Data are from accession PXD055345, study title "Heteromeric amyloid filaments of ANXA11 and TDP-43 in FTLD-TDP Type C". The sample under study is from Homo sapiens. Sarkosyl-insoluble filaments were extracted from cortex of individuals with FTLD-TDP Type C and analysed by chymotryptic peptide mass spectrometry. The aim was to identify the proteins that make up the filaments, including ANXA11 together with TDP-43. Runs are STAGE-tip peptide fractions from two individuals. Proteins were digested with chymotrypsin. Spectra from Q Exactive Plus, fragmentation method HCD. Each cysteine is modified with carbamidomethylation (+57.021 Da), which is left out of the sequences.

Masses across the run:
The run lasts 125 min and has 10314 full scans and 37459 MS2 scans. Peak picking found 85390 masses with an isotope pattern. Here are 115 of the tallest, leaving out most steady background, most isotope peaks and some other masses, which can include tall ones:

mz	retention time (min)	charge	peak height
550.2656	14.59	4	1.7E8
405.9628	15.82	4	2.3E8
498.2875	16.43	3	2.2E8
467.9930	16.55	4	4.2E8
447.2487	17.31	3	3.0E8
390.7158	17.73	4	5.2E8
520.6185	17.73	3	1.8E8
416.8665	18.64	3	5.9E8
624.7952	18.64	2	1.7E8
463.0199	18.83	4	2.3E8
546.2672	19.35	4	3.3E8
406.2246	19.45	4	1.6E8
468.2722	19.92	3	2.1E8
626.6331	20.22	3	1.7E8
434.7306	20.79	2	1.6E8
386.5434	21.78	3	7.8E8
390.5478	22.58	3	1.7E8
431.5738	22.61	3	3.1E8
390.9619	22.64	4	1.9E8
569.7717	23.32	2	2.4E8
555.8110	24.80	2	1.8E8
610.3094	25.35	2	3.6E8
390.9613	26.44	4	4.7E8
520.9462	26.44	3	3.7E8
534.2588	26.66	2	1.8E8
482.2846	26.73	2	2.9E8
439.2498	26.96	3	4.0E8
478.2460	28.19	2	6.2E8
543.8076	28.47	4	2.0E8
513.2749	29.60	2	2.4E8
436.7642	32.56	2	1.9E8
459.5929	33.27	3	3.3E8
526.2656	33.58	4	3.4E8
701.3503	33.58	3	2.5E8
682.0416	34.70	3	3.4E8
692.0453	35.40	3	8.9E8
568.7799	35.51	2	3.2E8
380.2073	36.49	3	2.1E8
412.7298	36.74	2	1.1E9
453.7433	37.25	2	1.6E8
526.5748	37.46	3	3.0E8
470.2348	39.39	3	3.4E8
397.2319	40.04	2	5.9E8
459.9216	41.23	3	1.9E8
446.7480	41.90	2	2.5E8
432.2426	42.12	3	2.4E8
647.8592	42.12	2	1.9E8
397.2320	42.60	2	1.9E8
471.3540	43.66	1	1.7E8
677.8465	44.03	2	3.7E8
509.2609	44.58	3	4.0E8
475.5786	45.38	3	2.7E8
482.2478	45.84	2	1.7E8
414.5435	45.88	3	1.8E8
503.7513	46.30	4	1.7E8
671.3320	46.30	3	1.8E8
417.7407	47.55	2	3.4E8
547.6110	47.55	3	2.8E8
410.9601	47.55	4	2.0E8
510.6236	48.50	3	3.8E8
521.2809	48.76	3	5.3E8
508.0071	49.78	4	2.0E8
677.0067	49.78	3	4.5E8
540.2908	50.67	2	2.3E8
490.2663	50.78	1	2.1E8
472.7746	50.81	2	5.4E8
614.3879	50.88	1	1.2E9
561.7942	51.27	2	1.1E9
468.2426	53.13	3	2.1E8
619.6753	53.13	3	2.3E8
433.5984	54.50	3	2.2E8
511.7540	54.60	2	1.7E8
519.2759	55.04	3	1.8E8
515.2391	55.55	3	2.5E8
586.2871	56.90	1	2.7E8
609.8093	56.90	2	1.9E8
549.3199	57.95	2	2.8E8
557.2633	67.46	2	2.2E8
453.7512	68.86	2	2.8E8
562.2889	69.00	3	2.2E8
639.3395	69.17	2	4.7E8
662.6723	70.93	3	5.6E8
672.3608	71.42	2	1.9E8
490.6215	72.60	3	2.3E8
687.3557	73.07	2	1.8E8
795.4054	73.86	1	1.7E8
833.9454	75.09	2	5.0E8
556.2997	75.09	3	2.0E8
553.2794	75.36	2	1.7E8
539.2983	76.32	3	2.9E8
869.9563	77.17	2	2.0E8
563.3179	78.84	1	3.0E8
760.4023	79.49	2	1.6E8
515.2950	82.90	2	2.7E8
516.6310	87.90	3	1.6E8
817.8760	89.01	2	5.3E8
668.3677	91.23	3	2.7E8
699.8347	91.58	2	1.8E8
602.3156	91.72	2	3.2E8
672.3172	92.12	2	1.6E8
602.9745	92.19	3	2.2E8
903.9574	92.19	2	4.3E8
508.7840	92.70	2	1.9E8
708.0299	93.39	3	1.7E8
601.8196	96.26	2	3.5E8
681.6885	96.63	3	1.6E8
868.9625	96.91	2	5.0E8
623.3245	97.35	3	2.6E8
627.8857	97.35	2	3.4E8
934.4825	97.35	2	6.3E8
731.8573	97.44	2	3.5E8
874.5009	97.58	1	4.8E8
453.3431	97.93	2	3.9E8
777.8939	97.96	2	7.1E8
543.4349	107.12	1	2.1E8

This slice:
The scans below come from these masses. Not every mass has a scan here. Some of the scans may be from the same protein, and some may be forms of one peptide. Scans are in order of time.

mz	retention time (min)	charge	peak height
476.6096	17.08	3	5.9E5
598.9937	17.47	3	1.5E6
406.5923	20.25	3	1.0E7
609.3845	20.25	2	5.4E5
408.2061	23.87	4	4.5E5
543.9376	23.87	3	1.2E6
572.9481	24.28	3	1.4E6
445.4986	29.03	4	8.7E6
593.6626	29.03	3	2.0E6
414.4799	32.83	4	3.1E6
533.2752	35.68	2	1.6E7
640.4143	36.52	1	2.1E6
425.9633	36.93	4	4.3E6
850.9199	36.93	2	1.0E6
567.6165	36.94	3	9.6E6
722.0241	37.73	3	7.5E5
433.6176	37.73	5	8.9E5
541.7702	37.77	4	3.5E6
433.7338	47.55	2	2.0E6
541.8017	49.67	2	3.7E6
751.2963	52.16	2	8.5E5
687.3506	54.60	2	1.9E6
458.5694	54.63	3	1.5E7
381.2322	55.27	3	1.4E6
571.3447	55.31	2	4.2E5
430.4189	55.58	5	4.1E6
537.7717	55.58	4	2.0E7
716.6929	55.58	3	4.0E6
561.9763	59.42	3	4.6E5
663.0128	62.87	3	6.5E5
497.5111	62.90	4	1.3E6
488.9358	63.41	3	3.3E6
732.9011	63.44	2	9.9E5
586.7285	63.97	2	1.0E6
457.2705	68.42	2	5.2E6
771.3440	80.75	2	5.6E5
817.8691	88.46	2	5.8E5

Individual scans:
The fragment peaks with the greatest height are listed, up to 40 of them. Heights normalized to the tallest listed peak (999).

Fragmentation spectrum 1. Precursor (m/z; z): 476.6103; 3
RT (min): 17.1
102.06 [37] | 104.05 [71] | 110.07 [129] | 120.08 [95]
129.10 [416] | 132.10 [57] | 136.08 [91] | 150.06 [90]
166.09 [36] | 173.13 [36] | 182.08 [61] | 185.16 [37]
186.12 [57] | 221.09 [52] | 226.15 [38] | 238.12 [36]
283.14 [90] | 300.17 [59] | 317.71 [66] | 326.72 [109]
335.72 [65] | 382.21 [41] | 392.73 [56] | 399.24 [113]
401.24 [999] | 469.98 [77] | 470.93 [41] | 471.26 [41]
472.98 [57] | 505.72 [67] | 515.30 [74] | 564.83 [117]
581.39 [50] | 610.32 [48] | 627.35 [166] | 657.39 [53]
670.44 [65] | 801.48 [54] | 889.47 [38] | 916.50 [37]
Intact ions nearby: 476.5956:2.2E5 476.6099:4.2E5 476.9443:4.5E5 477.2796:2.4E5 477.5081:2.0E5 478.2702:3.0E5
Best match: NGKVIDPKRAKAM [99%]
Labelled peaks: 104.05 immonium M, 150.06 y1+, 186.12 int GK, 221.09 y2+, 226.15 int PK, 283.14 b3-NH3+, 300.17 b3+, 382.21 b4-NH3+, 392.73 y7-NH3++, 399.24 b4+, 401.24 y7++, 470.93 precursor-NH3+++, 471.26 precursor-NH3+++ isotope, 515.30 y9++, 564.83 y10++, 610.32 b6-NH3+, 627.35 b6+, 657.39 y12++, 801.48 y7+, 916.50 y8+

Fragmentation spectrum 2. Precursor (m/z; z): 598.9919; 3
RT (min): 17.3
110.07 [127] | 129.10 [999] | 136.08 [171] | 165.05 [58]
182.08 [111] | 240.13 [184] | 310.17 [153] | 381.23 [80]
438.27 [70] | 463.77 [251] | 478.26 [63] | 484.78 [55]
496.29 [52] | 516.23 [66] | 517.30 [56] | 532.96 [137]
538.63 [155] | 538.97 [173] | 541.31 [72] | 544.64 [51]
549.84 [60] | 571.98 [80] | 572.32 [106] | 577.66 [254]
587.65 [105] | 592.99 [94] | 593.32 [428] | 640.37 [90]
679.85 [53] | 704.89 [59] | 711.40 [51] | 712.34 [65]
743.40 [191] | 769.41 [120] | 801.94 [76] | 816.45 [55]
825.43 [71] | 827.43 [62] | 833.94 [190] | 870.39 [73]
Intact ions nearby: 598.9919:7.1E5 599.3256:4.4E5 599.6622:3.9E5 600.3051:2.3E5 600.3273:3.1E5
Best match: KEEEPVKKIM[+15.9949]EKKY [99%]
Labelled peaks: 136.08 immonium Y, 182.08 y1+, 240.13 b2-H2O+, 310.17 y2+, 438.27 y3+, 478.26 y7++, 484.78 b8++, 516.23 b4+, 541.31 b9++, 577.66 precursor-CH4SO+++, 592.99 precursor-H2O+++, 593.32 precursor-NH3+++, 640.37 y10++, 704.89 y11++, 712.34 b6+, 743.40 b12++, 769.41 y12++, 801.94 y13-CH4SO++, 825.43 y13-NH3++, 827.43 y6+, 833.94 y13++

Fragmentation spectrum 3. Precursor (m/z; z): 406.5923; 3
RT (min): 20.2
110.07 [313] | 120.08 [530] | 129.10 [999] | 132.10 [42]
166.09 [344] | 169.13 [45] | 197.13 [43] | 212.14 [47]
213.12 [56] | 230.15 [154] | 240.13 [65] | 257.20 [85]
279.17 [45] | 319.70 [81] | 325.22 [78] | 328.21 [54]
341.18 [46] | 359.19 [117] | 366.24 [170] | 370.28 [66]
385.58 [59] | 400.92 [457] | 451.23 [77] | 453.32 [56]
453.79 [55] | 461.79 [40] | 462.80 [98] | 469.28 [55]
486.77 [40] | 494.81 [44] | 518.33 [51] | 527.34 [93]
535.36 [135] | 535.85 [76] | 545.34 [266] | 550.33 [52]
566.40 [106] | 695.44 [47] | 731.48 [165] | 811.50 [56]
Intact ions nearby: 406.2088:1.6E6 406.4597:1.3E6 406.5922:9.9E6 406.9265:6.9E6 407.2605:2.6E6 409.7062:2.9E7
Best match: KTKEPVKKIF [98%]
Labelled peaks: 120.08 immonium F, 166.09 y1+, 169.13 int PV-CO, 197.13 int PV, 212.14 b2-H2O+, 213.12 b2-NH3+, 230.15 b2+, 257.20 int KK, 279.17 y2+, 325.22 int PVK, 341.18 int TKE-H2O, 359.19 int TKE, 366.24 y6++, 370.28 int KKI, 400.92 precursor-NH3+++, 453.32 int PVKK, 461.79 b8-NH3++, 469.28 b4-H2O+, 494.81 y8++, 518.33 y4-NH3+, 535.36 y4+, 545.34 y9++, 566.40 int PVKKI, 731.48 y6+, 811.50 b7+

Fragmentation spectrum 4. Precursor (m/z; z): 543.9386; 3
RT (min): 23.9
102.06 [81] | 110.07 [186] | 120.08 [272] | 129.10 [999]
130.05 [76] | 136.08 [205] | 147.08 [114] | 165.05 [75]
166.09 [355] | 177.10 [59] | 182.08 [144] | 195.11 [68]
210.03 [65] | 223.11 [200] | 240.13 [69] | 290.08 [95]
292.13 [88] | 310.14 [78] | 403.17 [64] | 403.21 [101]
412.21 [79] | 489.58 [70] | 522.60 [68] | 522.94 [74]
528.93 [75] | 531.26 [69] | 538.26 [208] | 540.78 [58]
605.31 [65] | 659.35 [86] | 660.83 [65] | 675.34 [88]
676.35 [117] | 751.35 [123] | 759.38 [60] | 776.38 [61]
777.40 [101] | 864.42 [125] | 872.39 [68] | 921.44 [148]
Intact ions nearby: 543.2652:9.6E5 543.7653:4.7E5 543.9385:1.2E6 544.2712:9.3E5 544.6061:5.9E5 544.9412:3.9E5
Best match: KCEIKVAM[+15.9949]SKEQY [99%]
Labelled peaks: 102.06 immonium E, 136.08 immonium Y, 182.08 y1+, 292.13 y2-H2O+, 310.14 y2+, 403.17 int CEI, 522.60 precursor-CH4SO+++, 522.94 precursor-CH4SO+++ isotope, 531.26 b4+, 538.26 precursor-NH3+++, 659.35 b5+, 660.83 b11++, 751.35 y12++, 872.39 y7+

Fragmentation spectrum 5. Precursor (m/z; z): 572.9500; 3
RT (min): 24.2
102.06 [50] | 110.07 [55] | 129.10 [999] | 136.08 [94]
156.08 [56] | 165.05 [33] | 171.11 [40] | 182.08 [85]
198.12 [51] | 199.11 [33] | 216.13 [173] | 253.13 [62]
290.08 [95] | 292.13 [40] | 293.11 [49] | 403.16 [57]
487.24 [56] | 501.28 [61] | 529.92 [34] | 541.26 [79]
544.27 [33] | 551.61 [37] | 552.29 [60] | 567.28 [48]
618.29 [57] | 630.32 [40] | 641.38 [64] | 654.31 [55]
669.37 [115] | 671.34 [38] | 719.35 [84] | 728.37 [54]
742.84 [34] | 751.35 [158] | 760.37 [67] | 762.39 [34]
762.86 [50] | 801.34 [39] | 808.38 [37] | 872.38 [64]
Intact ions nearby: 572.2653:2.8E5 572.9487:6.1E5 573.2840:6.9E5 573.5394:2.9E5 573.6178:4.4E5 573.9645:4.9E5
Against scan 4, the neutral mass is about 87.03 Da heavier. The peaks in common include that scan's y1+, y7+ and y12++. Moved by the same mass: scan 4's b4+ to 618.29 (b5+ here).
Best match: SKCEIKVAM[+15.9949]SKEQY [99%]
Labelled peaks: 102.06 immonium E, 136.08 immonium Y, 182.08 y1+, 198.12 b2-H2O+, 199.11 b2-NH3+, 216.13 b2+, 292.13 y2-H2O+, 293.11 y2-NH3+, 403.16 int CEI, 551.61 precursor-CH4SO+++, 567.28 y4+, 618.29 b5+, 654.31 y5+, 671.34 y11++, 719.35 y12-CH4SO++, 728.37 b6-H2O+, 742.84 y12-NH3++, 751.35 y12++, 801.34 y6+, 808.38 y7-CH4SO+, 872.38 y7+

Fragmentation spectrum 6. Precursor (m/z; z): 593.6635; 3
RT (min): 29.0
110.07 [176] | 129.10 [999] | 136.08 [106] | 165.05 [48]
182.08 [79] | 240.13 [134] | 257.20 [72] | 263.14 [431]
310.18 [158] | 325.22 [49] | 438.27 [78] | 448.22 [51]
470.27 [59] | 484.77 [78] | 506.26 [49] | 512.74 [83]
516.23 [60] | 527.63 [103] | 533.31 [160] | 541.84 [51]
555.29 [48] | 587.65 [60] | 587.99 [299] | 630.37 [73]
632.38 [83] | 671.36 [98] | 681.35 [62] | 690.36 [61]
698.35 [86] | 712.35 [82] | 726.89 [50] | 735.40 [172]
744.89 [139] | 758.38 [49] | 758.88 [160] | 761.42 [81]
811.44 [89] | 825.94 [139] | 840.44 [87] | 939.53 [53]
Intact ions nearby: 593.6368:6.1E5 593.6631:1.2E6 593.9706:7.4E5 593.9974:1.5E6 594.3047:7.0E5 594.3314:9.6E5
Against scan 2, the neutral mass is about 15.99 Da lighter. Recurring here: scan 2's b4+, b6+, b8++, y1+, y2+ and y3+. Shifted by that mass, divided by the ion's charge: scan 2's b12++ to 735.40, y6+ to 811.44, y7++ to 470.27, y10++ to 632.38, y12++ to 761.42.
Best match: KEEEPVKKIMEKKY [99%]
Labelled peaks: 136.08 immonium Y, 182.08 y1+, 240.13 b2-H2O+, 257.20 int KK, 310.18 y2+, 325.22 int PVK, 438.27 y3+, 470.27 y7++, 484.77 b8++, 516.23 b4+, 587.99 precursor-NH3+++, 632.38 y10++, 671.36 b11++, 698.35 y5+, 712.35 b6+, 726.89 b12-NH3++, 735.40 b12++, 761.42 y12++, 811.44 y6+, 825.94 y13++, 840.44 b7+, 939.53 y7+

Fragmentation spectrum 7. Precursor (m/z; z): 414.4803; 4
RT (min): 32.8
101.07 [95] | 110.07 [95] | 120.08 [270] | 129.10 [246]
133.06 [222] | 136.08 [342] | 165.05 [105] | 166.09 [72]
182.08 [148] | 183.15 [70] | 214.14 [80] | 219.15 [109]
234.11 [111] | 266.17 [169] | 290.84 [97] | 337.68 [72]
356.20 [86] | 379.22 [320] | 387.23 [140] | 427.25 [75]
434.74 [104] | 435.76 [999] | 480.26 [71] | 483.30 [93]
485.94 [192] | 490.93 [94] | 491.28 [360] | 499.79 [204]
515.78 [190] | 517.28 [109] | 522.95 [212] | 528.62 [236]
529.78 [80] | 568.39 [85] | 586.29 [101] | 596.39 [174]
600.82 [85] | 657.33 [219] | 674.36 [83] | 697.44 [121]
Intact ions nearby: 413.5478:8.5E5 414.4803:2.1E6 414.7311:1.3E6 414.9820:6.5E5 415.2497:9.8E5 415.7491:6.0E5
Best match: AQRVSDQPLESRRL [99%]
Labelled peaks: 101.07 immonium Q, 214.14 y3-NH3++, 266.17 y4++, 290.84 y7+++, 356.20 b3+, 387.23 y6++, 427.25 y7-NH3++, 435.76 y7++, 485.94 y12+++, 491.28 y8-NH3++, 499.79 y8++, 528.62 y13+++, 600.82 y10++, 657.33 b6+

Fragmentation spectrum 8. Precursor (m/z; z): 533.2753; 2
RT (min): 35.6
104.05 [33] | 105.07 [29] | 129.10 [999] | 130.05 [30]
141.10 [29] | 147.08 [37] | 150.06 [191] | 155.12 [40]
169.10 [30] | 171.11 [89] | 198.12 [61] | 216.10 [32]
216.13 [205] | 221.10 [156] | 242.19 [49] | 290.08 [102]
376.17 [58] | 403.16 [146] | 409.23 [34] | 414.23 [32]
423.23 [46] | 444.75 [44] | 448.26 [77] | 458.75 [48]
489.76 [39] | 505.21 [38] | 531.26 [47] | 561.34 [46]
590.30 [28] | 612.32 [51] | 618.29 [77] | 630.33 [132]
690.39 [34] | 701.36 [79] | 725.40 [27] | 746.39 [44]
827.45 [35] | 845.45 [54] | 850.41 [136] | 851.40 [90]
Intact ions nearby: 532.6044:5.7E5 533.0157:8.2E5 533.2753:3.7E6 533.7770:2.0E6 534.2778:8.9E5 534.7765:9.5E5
Relative to scan 5, this peptide measures about 651.29 Da lighter. Recurring here: scan 5's b2+ and b5+. Moved by the same mass: scan 5's y7+ to 221.10 (y2+ here).
Best match: SKCEIKVAM [99%]
Labelled peaks: 104.05 immonium M, 150.06 y1+, 198.12 b2-H2O+, 216.13 b2+, 221.10 y2+, 376.17 b3+, 403.16 int CEI, 414.23 b7-H2O++, 423.23 b7++, 448.26 y4+, 458.75 b8++, 489.76 y8++, 505.21 b4+, 531.26 int KCEI, 561.34 y5+, 590.30 a5+, 618.29 b5+, 690.39 y6+, 746.39 b6+, 827.45 b7-H2O+, 845.45 b7+, 850.41 y7+

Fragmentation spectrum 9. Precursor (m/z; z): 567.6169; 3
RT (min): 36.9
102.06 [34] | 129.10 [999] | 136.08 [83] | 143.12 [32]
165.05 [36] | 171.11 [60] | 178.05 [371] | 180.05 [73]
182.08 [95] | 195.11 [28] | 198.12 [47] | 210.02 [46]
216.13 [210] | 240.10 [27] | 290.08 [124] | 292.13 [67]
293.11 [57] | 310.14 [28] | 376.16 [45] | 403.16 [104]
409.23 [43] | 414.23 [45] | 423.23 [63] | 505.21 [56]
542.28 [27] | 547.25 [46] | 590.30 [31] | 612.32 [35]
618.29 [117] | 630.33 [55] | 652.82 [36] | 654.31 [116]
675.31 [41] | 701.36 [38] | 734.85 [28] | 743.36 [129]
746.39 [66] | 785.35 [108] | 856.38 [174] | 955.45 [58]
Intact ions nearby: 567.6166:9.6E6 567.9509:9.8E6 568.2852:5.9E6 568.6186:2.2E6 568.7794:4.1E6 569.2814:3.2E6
Against scan 5, this peptide measures about 16.00 Da lighter. Shared peaks include that scan's b2+, b5+, y1+ and y5+. Moved by the same mass, divided by the ion's charge: scan 5's y6+ to 785.35, y7+ to 856.38, y12++ to 743.36.
Best match: SKCEIKVAMSKEQY [99%]
Labelled peaks: 102.06 immonium E, 136.08 immonium Y, 143.12 int VA-CO, 171.11 int VA, 182.08 y1+, 198.12 b2-H2O+, 216.13 b2+, 290.08 int CE, 292.13 y2-H2O+, 293.11 y2-NH3+, 310.14 y2+, 376.16 b3+, 403.16 int CEI, 414.23 b7-H2O++, 423.23 b7++, 505.21 b4+, 542.28 y9++, 590.30 a5+, 618.29 b5+, 654.31 y5+, 734.85 y12-NH3++, 743.36 y12++, 746.39 b6+, 785.35 y6+, 856.38 y7+, 955.45 y8+

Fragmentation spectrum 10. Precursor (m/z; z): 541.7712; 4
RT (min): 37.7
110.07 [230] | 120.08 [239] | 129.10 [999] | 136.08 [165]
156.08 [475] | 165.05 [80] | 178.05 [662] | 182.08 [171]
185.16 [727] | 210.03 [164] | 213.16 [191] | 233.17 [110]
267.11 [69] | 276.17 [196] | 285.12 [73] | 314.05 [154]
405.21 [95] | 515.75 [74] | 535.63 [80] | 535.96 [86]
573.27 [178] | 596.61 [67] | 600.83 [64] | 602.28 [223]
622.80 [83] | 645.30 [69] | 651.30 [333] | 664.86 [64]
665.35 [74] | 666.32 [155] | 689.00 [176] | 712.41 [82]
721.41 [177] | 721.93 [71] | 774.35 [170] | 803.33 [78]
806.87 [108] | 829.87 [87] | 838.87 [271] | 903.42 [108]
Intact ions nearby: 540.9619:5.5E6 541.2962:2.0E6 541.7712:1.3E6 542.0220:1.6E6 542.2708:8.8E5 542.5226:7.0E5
Best match: VLFKESESVDKVM[+15.9949]DQKEH [99%]
Labelled peaks: 110.07 immonium H, 120.08 immonium F, 156.08 y1+, 185.16 a2+, 213.16 b2+, 267.11 y2-H2O+, 276.17 int FK, 285.12 y2+, 405.21 int FKE, 515.75 y8++, 573.27 y9++, 602.28 y15+++, 622.80 y10++, 651.30 y16+++, 666.32 y11++, 689.00 y17+++, 774.35 y13++, 803.33 y6+, 806.87 y14-CH4SO++, 829.87 y14-H2O++, 838.87 y14++

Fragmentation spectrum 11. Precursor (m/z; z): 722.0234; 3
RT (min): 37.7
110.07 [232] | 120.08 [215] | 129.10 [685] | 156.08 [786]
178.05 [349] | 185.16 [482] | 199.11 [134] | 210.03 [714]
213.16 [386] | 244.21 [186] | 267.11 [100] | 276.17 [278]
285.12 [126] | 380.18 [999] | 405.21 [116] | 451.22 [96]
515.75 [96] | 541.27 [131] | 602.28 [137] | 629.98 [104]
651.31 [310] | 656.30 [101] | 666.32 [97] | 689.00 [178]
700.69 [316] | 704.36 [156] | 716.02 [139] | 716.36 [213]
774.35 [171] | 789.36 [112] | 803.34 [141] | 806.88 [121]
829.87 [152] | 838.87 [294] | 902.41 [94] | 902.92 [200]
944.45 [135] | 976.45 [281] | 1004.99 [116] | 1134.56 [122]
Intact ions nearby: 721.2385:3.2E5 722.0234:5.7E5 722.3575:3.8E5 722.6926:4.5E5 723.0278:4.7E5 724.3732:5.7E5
The same neutral mass as scan 10, at another charge and at about the same time. Recurring here: that scan's y6+, y8++, y11++, y13++, y14++, y15+++, y16+++ and y17+++.
Best match: VLFKESESVDKVM[+15.9949]DQKEH [99%]
Labelled peaks: 110.07 immonium H, 120.08 immonium F, 156.08 y1+, 185.16 a2+, 213.16 b2+, 267.11 y2-H2O+, 276.17 int FK, 285.12 y2+, 405.21 int FKE, 515.75 y8++, 541.27 y4+, 602.28 y15+++, 651.31 y16+++, 656.30 y5+, 666.32 y11++, 689.00 y17+++, 700.69 precursor-CH4SO+++, 716.02 precursor-H2O+++, 716.36 precursor-NH3+++, 774.35 y13++, 803.34 y6+, 806.88 y14-CH4SO++, 829.87 y14-H2O++, 838.87 y14++, 902.41 y7+, 902.92 y15++, 944.45 y16-CH4SO++, 976.45 y16++, 1004.99 b17++, 1134.56 b10+

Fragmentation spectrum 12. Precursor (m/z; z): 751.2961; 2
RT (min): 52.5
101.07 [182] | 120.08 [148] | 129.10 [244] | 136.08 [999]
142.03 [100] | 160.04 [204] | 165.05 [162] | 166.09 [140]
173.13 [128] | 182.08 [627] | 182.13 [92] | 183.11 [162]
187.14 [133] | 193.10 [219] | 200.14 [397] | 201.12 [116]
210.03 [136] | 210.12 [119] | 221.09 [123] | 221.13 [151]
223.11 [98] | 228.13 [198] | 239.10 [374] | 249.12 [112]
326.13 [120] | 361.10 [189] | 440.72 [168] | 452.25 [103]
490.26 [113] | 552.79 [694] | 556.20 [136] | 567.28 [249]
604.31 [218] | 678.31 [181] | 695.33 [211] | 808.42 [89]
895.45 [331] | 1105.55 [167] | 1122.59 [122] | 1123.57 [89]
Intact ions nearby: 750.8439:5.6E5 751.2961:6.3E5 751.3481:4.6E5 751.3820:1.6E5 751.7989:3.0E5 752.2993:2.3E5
Best match: YGYGDYSNQQSGY [90%]
Labelled peaks: 101.07 immonium Q, 136.08 immonium Y, 182.08 y1+, 193.10 a2+, 221.09 b2+, 239.10 y2+, 326.13 y3+, 556.20 b5+

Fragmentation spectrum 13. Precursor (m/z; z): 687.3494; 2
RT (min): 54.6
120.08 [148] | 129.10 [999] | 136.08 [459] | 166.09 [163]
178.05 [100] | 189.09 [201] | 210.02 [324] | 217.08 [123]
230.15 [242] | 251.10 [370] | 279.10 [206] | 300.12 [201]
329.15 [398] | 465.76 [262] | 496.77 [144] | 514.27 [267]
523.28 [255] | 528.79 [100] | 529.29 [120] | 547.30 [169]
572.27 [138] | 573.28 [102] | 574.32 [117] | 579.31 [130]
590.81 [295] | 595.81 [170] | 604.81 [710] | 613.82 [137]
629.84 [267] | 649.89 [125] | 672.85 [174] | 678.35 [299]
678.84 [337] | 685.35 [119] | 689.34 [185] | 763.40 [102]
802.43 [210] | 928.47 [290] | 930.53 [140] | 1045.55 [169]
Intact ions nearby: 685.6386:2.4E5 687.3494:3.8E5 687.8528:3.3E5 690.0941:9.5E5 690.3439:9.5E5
Best match: DTTKKDLKDYF [99%]
Labelled peaks: 120.08 immonium F, 136.08 immonium Y, 166.09 y1+, 189.09 a2+, 217.08 b2+, 230.15 int TK, 251.10 int DY-CO, 279.10 int DY, 300.12 b3-H2O+, 329.15 y2+, 465.76 b8++, 514.27 b9-H2O++, 523.28 b9++, 528.79 y8++, 529.29 y8++ isotope, 572.27 y4+, 574.32 b5+, 579.31 y9++, 595.81 b10-H2O++, 604.81 b10++, 629.84 y10++, 678.35 precursor-H2O++, 678.84 precursor-NH3++, 685.35 y5+, 689.34 b6+, 802.43 b7+, 928.47 y7+, 930.53 b8+, 1045.55 b9+

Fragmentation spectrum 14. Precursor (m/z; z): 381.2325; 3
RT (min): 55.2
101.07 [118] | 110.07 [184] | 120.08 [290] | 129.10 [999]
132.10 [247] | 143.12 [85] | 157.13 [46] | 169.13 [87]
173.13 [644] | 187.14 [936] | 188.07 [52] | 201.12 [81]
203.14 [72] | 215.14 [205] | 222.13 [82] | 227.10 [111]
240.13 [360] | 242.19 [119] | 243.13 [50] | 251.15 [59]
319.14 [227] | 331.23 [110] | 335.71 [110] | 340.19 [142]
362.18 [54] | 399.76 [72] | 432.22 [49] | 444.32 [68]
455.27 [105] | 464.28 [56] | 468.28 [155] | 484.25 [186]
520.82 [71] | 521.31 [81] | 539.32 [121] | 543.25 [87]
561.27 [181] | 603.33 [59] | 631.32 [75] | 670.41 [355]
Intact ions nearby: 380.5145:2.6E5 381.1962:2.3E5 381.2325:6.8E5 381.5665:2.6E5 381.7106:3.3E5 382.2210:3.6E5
Best match: TLEKPELKAL [99%]
Labelled peaks: 132.10 y1+, 187.14 a2+, 203.14 y2+, 215.14 b2+, 331.23 y3+, 335.71 y6++, 340.19 int PEL, 399.76 y7++, 444.32 y4+, 455.27 y8-H2O++, 464.28 y8++, 468.28 int LEKP, 520.82 y9++, 539.32 int PELKA, 670.41 y6+

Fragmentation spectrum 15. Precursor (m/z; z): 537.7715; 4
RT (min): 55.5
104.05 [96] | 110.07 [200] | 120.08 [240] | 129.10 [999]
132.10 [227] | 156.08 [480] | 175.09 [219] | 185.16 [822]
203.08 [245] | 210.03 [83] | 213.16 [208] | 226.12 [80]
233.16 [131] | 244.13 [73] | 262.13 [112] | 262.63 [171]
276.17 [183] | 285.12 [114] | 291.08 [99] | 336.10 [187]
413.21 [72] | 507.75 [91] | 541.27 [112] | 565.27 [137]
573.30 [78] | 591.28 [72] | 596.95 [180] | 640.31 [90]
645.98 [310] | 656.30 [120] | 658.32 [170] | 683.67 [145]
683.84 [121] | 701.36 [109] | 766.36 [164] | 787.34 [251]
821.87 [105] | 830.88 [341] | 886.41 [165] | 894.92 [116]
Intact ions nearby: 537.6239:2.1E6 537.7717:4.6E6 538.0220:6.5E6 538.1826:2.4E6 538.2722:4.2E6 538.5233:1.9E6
Relative to scan 11, this peptide measures about 15.99 Da lighter. Recurring here: that scan's b2+, y1+, y2+, y4+ and y5+. Shifted by that mass, divided by the ion's charge: that scan's y6+ to 787.34, y7+ to 886.41, y8++ to 507.75, y11++ to 658.32, y13++ to 766.36.
Best match: VLFKESESVDKVMDQKEH [99%]
Labelled peaks: 104.05 immonium M, 110.07 immonium H, 120.08 immonium F, 156.08 y1+, 185.16 a2+, 213.16 b2+, 244.13 int DK, 262.13 y4-H2O++, 262.63 y4-NH3++, 276.17 int FK, 285.12 y2+, 413.21 y3+, 507.75 y8++, 541.27 y4+, 565.27 y9++, 596.95 y15+++, 645.98 y16+++, 656.30 y5+, 658.32 y11++, 683.67 y17+++, 766.36 y13++, 787.34 y6+, 821.87 y14-H2O++, 830.88 y14++, 886.41 y7+, 894.92 y15++

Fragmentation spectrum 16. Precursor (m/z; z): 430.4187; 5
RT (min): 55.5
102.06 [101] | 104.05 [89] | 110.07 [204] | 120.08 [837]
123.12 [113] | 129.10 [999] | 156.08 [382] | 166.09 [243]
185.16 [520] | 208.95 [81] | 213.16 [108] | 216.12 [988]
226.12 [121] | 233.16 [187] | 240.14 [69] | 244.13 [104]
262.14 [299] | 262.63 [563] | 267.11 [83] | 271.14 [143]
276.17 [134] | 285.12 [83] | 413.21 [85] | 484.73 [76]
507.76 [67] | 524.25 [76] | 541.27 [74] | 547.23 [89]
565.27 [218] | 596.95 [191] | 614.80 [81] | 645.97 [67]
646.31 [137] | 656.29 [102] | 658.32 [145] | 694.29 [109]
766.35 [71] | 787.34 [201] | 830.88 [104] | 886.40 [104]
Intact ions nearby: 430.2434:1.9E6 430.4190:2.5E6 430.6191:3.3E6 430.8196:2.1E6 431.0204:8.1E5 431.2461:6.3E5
Same neutral mass as scan 15, in a different charge state and at about the same time. Recurring here: that scan's y7+, y8++, y9++, y11++, y13++, y14++, y15+++ and y16+++.
Best match: VLFKESESVDKVMDQKEH [99%]
Labelled peaks: 102.06 immonium E, 104.05 immonium M, 110.07 immonium H, 120.08 immonium F, 156.08 y1+, 185.16 a2+, 213.16 b2+, 244.13 int DK, 262.14 y4-H2O++, 262.63 y4-NH3++, 267.11 y2-H2O+, 271.14 y4++, 276.17 int FK, 285.12 y2+, 413.21 y3+, 507.76 y8++, 524.25 y4-NH3+, 541.27 y4+, 565.27 y9++, 596.95 y15+++, 614.80 y10++, 645.97 y16+++, 646.31 y16+++ isotope, 656.29 y5+, 658.32 y11++, 766.35 y13++, 787.34 y6+, 830.88 y14++, 886.40 y7+

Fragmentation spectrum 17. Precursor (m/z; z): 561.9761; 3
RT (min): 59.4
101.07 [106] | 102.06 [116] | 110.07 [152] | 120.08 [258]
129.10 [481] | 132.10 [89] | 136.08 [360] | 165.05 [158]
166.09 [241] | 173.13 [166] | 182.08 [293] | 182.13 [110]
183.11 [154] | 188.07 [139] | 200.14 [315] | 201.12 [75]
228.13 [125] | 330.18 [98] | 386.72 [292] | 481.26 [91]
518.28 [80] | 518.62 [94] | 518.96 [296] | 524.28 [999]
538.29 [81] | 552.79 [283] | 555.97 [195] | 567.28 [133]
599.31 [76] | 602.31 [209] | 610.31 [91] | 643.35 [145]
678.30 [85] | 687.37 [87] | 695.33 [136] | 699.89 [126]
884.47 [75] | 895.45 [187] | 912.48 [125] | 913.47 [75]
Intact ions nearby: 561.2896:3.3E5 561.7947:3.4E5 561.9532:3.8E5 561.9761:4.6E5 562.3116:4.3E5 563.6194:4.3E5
Best match: ERLEALAEERAQRL [90%]
Labelled peaks: 101.07 immonium Q, 102.06 a1+, 132.10 y1+, 386.72 y6++, 518.96 y13+++, 555.97 precursor-H2O+++, 599.31 b5+, 643.35 y11++, 699.89 y12++, 895.45 b8-NH3+, 912.48 b8+

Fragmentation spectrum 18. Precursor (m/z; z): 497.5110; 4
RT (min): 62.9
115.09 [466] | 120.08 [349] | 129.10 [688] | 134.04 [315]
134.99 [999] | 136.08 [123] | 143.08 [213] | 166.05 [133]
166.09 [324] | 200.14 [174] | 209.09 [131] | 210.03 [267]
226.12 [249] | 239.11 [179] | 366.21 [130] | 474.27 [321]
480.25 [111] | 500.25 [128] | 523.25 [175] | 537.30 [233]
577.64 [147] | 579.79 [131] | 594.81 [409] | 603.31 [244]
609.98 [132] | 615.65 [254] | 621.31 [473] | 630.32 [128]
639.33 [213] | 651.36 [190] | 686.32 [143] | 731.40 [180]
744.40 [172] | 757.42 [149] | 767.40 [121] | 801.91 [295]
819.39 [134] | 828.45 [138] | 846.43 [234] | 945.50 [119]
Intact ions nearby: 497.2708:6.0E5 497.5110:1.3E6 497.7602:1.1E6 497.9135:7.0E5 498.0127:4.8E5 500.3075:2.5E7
Best match: AANKDWLDKVDKEGREL [99%]
Labelled peaks: 115.09 a2+, 143.08 b2+, 239.11 b3-H2O+, 366.21 y6++, 474.27 y4+, 500.25 b5+, 537.30 y9++, 577.64 y14+++, 594.81 y10++, 603.31 y5+, 615.65 y15+++, 639.33 y16+++, 651.36 y11++, 686.32 b6+, 731.40 y6+, 744.40 y12++, 801.91 y13++, 846.43 y7+, 945.50 y8+

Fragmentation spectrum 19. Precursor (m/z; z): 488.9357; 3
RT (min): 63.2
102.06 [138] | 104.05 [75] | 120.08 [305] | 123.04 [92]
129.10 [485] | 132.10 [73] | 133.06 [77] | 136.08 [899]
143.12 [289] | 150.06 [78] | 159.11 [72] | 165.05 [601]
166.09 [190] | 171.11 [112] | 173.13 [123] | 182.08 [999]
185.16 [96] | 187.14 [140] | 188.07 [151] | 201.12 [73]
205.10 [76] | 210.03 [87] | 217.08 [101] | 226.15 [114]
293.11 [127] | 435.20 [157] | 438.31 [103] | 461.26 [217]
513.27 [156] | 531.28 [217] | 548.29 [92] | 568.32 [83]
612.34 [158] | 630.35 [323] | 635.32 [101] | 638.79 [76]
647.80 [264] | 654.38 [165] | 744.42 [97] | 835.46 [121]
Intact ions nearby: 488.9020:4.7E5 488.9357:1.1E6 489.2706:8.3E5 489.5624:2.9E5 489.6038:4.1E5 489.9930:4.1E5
Best match: KSVESVPKLVSEY [90%]
Labelled peaks: 102.06 immonium E, 136.08 immonium Y, 182.08 y1+, 293.11 y2-H2O+, 438.31 int VPKL, 513.27 b5-H2O+, 531.28 b5+, 612.34 b6-H2O+, 630.35 b6+, 654.38 int PKLVSE, 835.46 y7+

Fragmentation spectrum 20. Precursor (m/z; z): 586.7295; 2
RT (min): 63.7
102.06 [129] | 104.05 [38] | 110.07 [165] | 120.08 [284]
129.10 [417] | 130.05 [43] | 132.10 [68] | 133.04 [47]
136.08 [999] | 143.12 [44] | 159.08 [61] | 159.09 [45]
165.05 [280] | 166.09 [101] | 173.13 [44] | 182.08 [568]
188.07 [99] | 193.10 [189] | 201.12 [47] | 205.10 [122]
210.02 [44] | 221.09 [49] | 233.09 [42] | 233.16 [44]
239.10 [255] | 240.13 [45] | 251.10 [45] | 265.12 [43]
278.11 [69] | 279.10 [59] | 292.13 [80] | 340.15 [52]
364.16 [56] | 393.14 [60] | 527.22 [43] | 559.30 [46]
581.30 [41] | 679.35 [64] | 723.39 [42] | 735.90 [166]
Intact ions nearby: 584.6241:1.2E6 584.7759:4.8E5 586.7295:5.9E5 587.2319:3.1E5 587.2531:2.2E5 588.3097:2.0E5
Best match: GGYGGYDYTGY [80%]
Labelled peaks: 136.08 immonium Y, 182.08 y1+, 221.09 y2-H2O+, 239.10 y2+, 278.11 b3+, 340.15 y3+, 393.14 int GGYD

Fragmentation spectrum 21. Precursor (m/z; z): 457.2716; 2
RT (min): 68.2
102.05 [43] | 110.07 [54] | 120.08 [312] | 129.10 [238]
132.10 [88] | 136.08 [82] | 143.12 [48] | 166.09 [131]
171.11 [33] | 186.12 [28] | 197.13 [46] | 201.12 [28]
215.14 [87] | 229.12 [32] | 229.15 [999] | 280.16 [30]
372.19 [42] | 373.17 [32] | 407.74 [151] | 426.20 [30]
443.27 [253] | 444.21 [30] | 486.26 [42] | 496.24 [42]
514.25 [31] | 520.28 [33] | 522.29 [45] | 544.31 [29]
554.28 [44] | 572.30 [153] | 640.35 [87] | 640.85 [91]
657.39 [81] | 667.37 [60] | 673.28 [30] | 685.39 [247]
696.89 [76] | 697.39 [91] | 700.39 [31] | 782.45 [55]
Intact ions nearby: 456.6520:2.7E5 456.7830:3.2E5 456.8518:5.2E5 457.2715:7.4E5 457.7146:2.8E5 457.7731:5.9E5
Best match: KAGDTVIPL [99%]
Labelled peaks: 132.10 y1+, 201.12 int TV, 229.15 y2+, 372.19 b4+, 373.17 int GDTV, 544.31 a6+, 572.30 b6+, 657.39 a7+, 667.37 b7-H2O+, 685.39 b7+

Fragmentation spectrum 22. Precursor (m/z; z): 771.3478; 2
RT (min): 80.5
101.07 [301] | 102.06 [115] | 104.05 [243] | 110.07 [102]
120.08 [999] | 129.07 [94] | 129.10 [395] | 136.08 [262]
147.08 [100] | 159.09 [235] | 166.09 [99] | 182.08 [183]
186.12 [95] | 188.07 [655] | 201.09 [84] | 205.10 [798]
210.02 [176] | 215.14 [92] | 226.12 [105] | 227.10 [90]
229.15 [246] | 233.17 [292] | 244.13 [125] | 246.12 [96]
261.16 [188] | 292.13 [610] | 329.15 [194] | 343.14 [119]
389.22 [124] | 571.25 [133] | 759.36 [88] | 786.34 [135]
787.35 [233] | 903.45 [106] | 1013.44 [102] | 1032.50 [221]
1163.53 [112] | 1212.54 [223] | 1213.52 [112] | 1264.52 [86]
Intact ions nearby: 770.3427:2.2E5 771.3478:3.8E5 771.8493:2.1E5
Best match: LFQAKDEAEMSSW [99%]
Labelled peaks: 101.07 immonium Q, 102.06 immonium E, 104.05 immonium M, 120.08 immonium F, 159.09 immonium W, 201.09 int EA, 205.10 y1+, 233.17 a2+, 244.13 int KD, 261.16 b2+, 292.13 y2+, 389.22 b3+, 903.45 b8+, 1032.50 b9+, 1163.53 b10+

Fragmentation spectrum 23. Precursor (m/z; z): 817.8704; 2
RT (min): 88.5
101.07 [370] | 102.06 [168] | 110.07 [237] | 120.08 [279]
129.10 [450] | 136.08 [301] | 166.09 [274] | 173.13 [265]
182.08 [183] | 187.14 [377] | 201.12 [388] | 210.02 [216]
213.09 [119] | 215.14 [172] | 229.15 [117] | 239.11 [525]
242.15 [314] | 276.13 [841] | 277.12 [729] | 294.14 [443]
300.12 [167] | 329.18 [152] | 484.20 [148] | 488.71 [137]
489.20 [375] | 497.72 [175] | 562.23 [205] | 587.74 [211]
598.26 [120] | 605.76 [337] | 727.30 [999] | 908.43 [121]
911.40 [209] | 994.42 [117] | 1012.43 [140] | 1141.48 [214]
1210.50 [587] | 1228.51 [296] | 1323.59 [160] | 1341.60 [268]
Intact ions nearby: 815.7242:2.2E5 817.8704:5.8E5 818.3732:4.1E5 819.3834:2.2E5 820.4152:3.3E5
Best match: THPDFEPSTESLQF [99%]
Labelled peaks: 101.07 immonium Q, 102.06 immonium E, 110.07 immonium H, 120.08 immonium F, 166.09 y1+, 173.13 int SL-CO, 201.12 int SL, 213.09 int PD, 239.11 b2+, 242.15 int LQ, 276.13 y2-H2O+, 277.12 y2-NH3+, 294.14 y2+, 329.18 int SLQ, 489.20 int PDFE, 497.72 b9-H2O++, 562.23 b10-H2O++, 598.26 b5+, 605.76 b11-H2O++, 727.30 b6+, 908.43 y8+, 994.42 b9-H2O+, 1012.43 b9+, 1141.48 b10+, 1210.50 b11-H2O+, 1228.51 b11+, 1323.59 b12-H2O+, 1341.60 b12+

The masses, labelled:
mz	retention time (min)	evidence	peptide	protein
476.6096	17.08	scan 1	NGKVIDPKRAKAM	HNRNPD
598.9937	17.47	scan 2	KEEEPVKKIM[+15.9949]EKKY	HNRNPD
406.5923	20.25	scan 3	KTKEPVKKIF	HNRNPD
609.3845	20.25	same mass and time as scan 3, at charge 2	KTKEPVKKIF	HNRNPD
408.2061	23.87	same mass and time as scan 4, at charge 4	KCEIKVAM[+15.9949]SKEQY	HNRNPD
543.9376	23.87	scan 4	KCEIKVAM[+15.9949]SKEQY	HNRNPD
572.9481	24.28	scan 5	SKCEIKVAM[+15.9949]SKEQY	HNRNPD
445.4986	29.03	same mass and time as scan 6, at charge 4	KEEEPVKKIMEKKY	HNRNPD
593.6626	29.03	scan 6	KEEEPVKKIMEKKY	HNRNPD
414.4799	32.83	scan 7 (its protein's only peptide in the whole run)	AQRVSDQPLESRRL	EHHADH (rests on one peptide)
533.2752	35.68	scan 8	SKCEIKVAM	HNRNPD
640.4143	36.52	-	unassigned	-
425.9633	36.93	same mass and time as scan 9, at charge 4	SKCEIKVAMSKEQY	HNRNPD
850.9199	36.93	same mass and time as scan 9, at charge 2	SKCEIKVAMSKEQY	HNRNPD
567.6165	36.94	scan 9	SKCEIKVAMSKEQY	HNRNPD
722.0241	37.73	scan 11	VLFKESESVDKVM[+15.9949]DQKEH	HNRNPD
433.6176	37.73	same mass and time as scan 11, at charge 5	VLFKESESVDKVM[+15.9949]DQKEH	HNRNPD
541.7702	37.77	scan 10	VLFKESESVDKVM[+15.9949]DQKEH	HNRNPD
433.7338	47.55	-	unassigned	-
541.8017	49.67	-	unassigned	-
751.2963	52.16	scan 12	YGYGDYSNQQSGY	HNRNPD
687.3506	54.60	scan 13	DTTKKDLKDYF	HNRNPD
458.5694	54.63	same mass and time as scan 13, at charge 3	DTTKKDLKDYF	HNRNPD
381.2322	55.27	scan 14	TLEKPELKAL	SPTBN2
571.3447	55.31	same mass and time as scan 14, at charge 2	TLEKPELKAL	SPTBN2
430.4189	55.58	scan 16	VLFKESESVDKVMDQKEH	HNRNPD
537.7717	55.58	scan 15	VLFKESESVDKVMDQKEH	HNRNPD
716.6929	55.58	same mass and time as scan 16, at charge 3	VLFKESESVDKVMDQKEH	HNRNPD
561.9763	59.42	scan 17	ERLEALAEERAQRL	SPTBN2
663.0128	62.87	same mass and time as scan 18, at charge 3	AANKDWLDKVDKEGREL	SPTBN2
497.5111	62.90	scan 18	AANKDWLDKVDKEGREL	SPTBN2
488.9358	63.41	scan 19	KSVESVPKLVSEY	ADH5
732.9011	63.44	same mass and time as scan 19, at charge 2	KSVESVPKLVSEY	ADH5
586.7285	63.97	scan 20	GGYGGYDYTGY (uncertain)	HNRNPD, if the peptide is right
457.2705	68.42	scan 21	KAGDTVIPL	ADH5
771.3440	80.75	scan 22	LFQAKDEAEMSSW	SPTBN2
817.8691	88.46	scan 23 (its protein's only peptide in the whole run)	THPDFEPSTESLQF	UBA3 (rests on one peptide)

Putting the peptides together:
- Scans 1, 2, 3, 4, 5, 6, 8, 9, 10, 11, 12, 13, 15 and 16: 9 peptides of Heterogeneous nuclear ribonucleoprotein D0 (HNRNPD, Q14103). These scans cover residues 107-117, 143-160, 163-185, 231-244, 250-263 and 327-339 of its 355 residues. Scan 20 may belong here too.
- Scans 14, 17, 18 and 22: 4 peptides of Spectrin beta chain, non-erythrocytic 2 (SPTBN2, O15020). These scans cover residues 730-743, 1327-1353 and 2307-2319 of its 2390 residues.
- Scans 19 and 21: 2 peptides of Alcohol dehydrogenase class-3 (ADH5, P11766). These scans cover residues 84-92 and 323-335 of its 374 residues.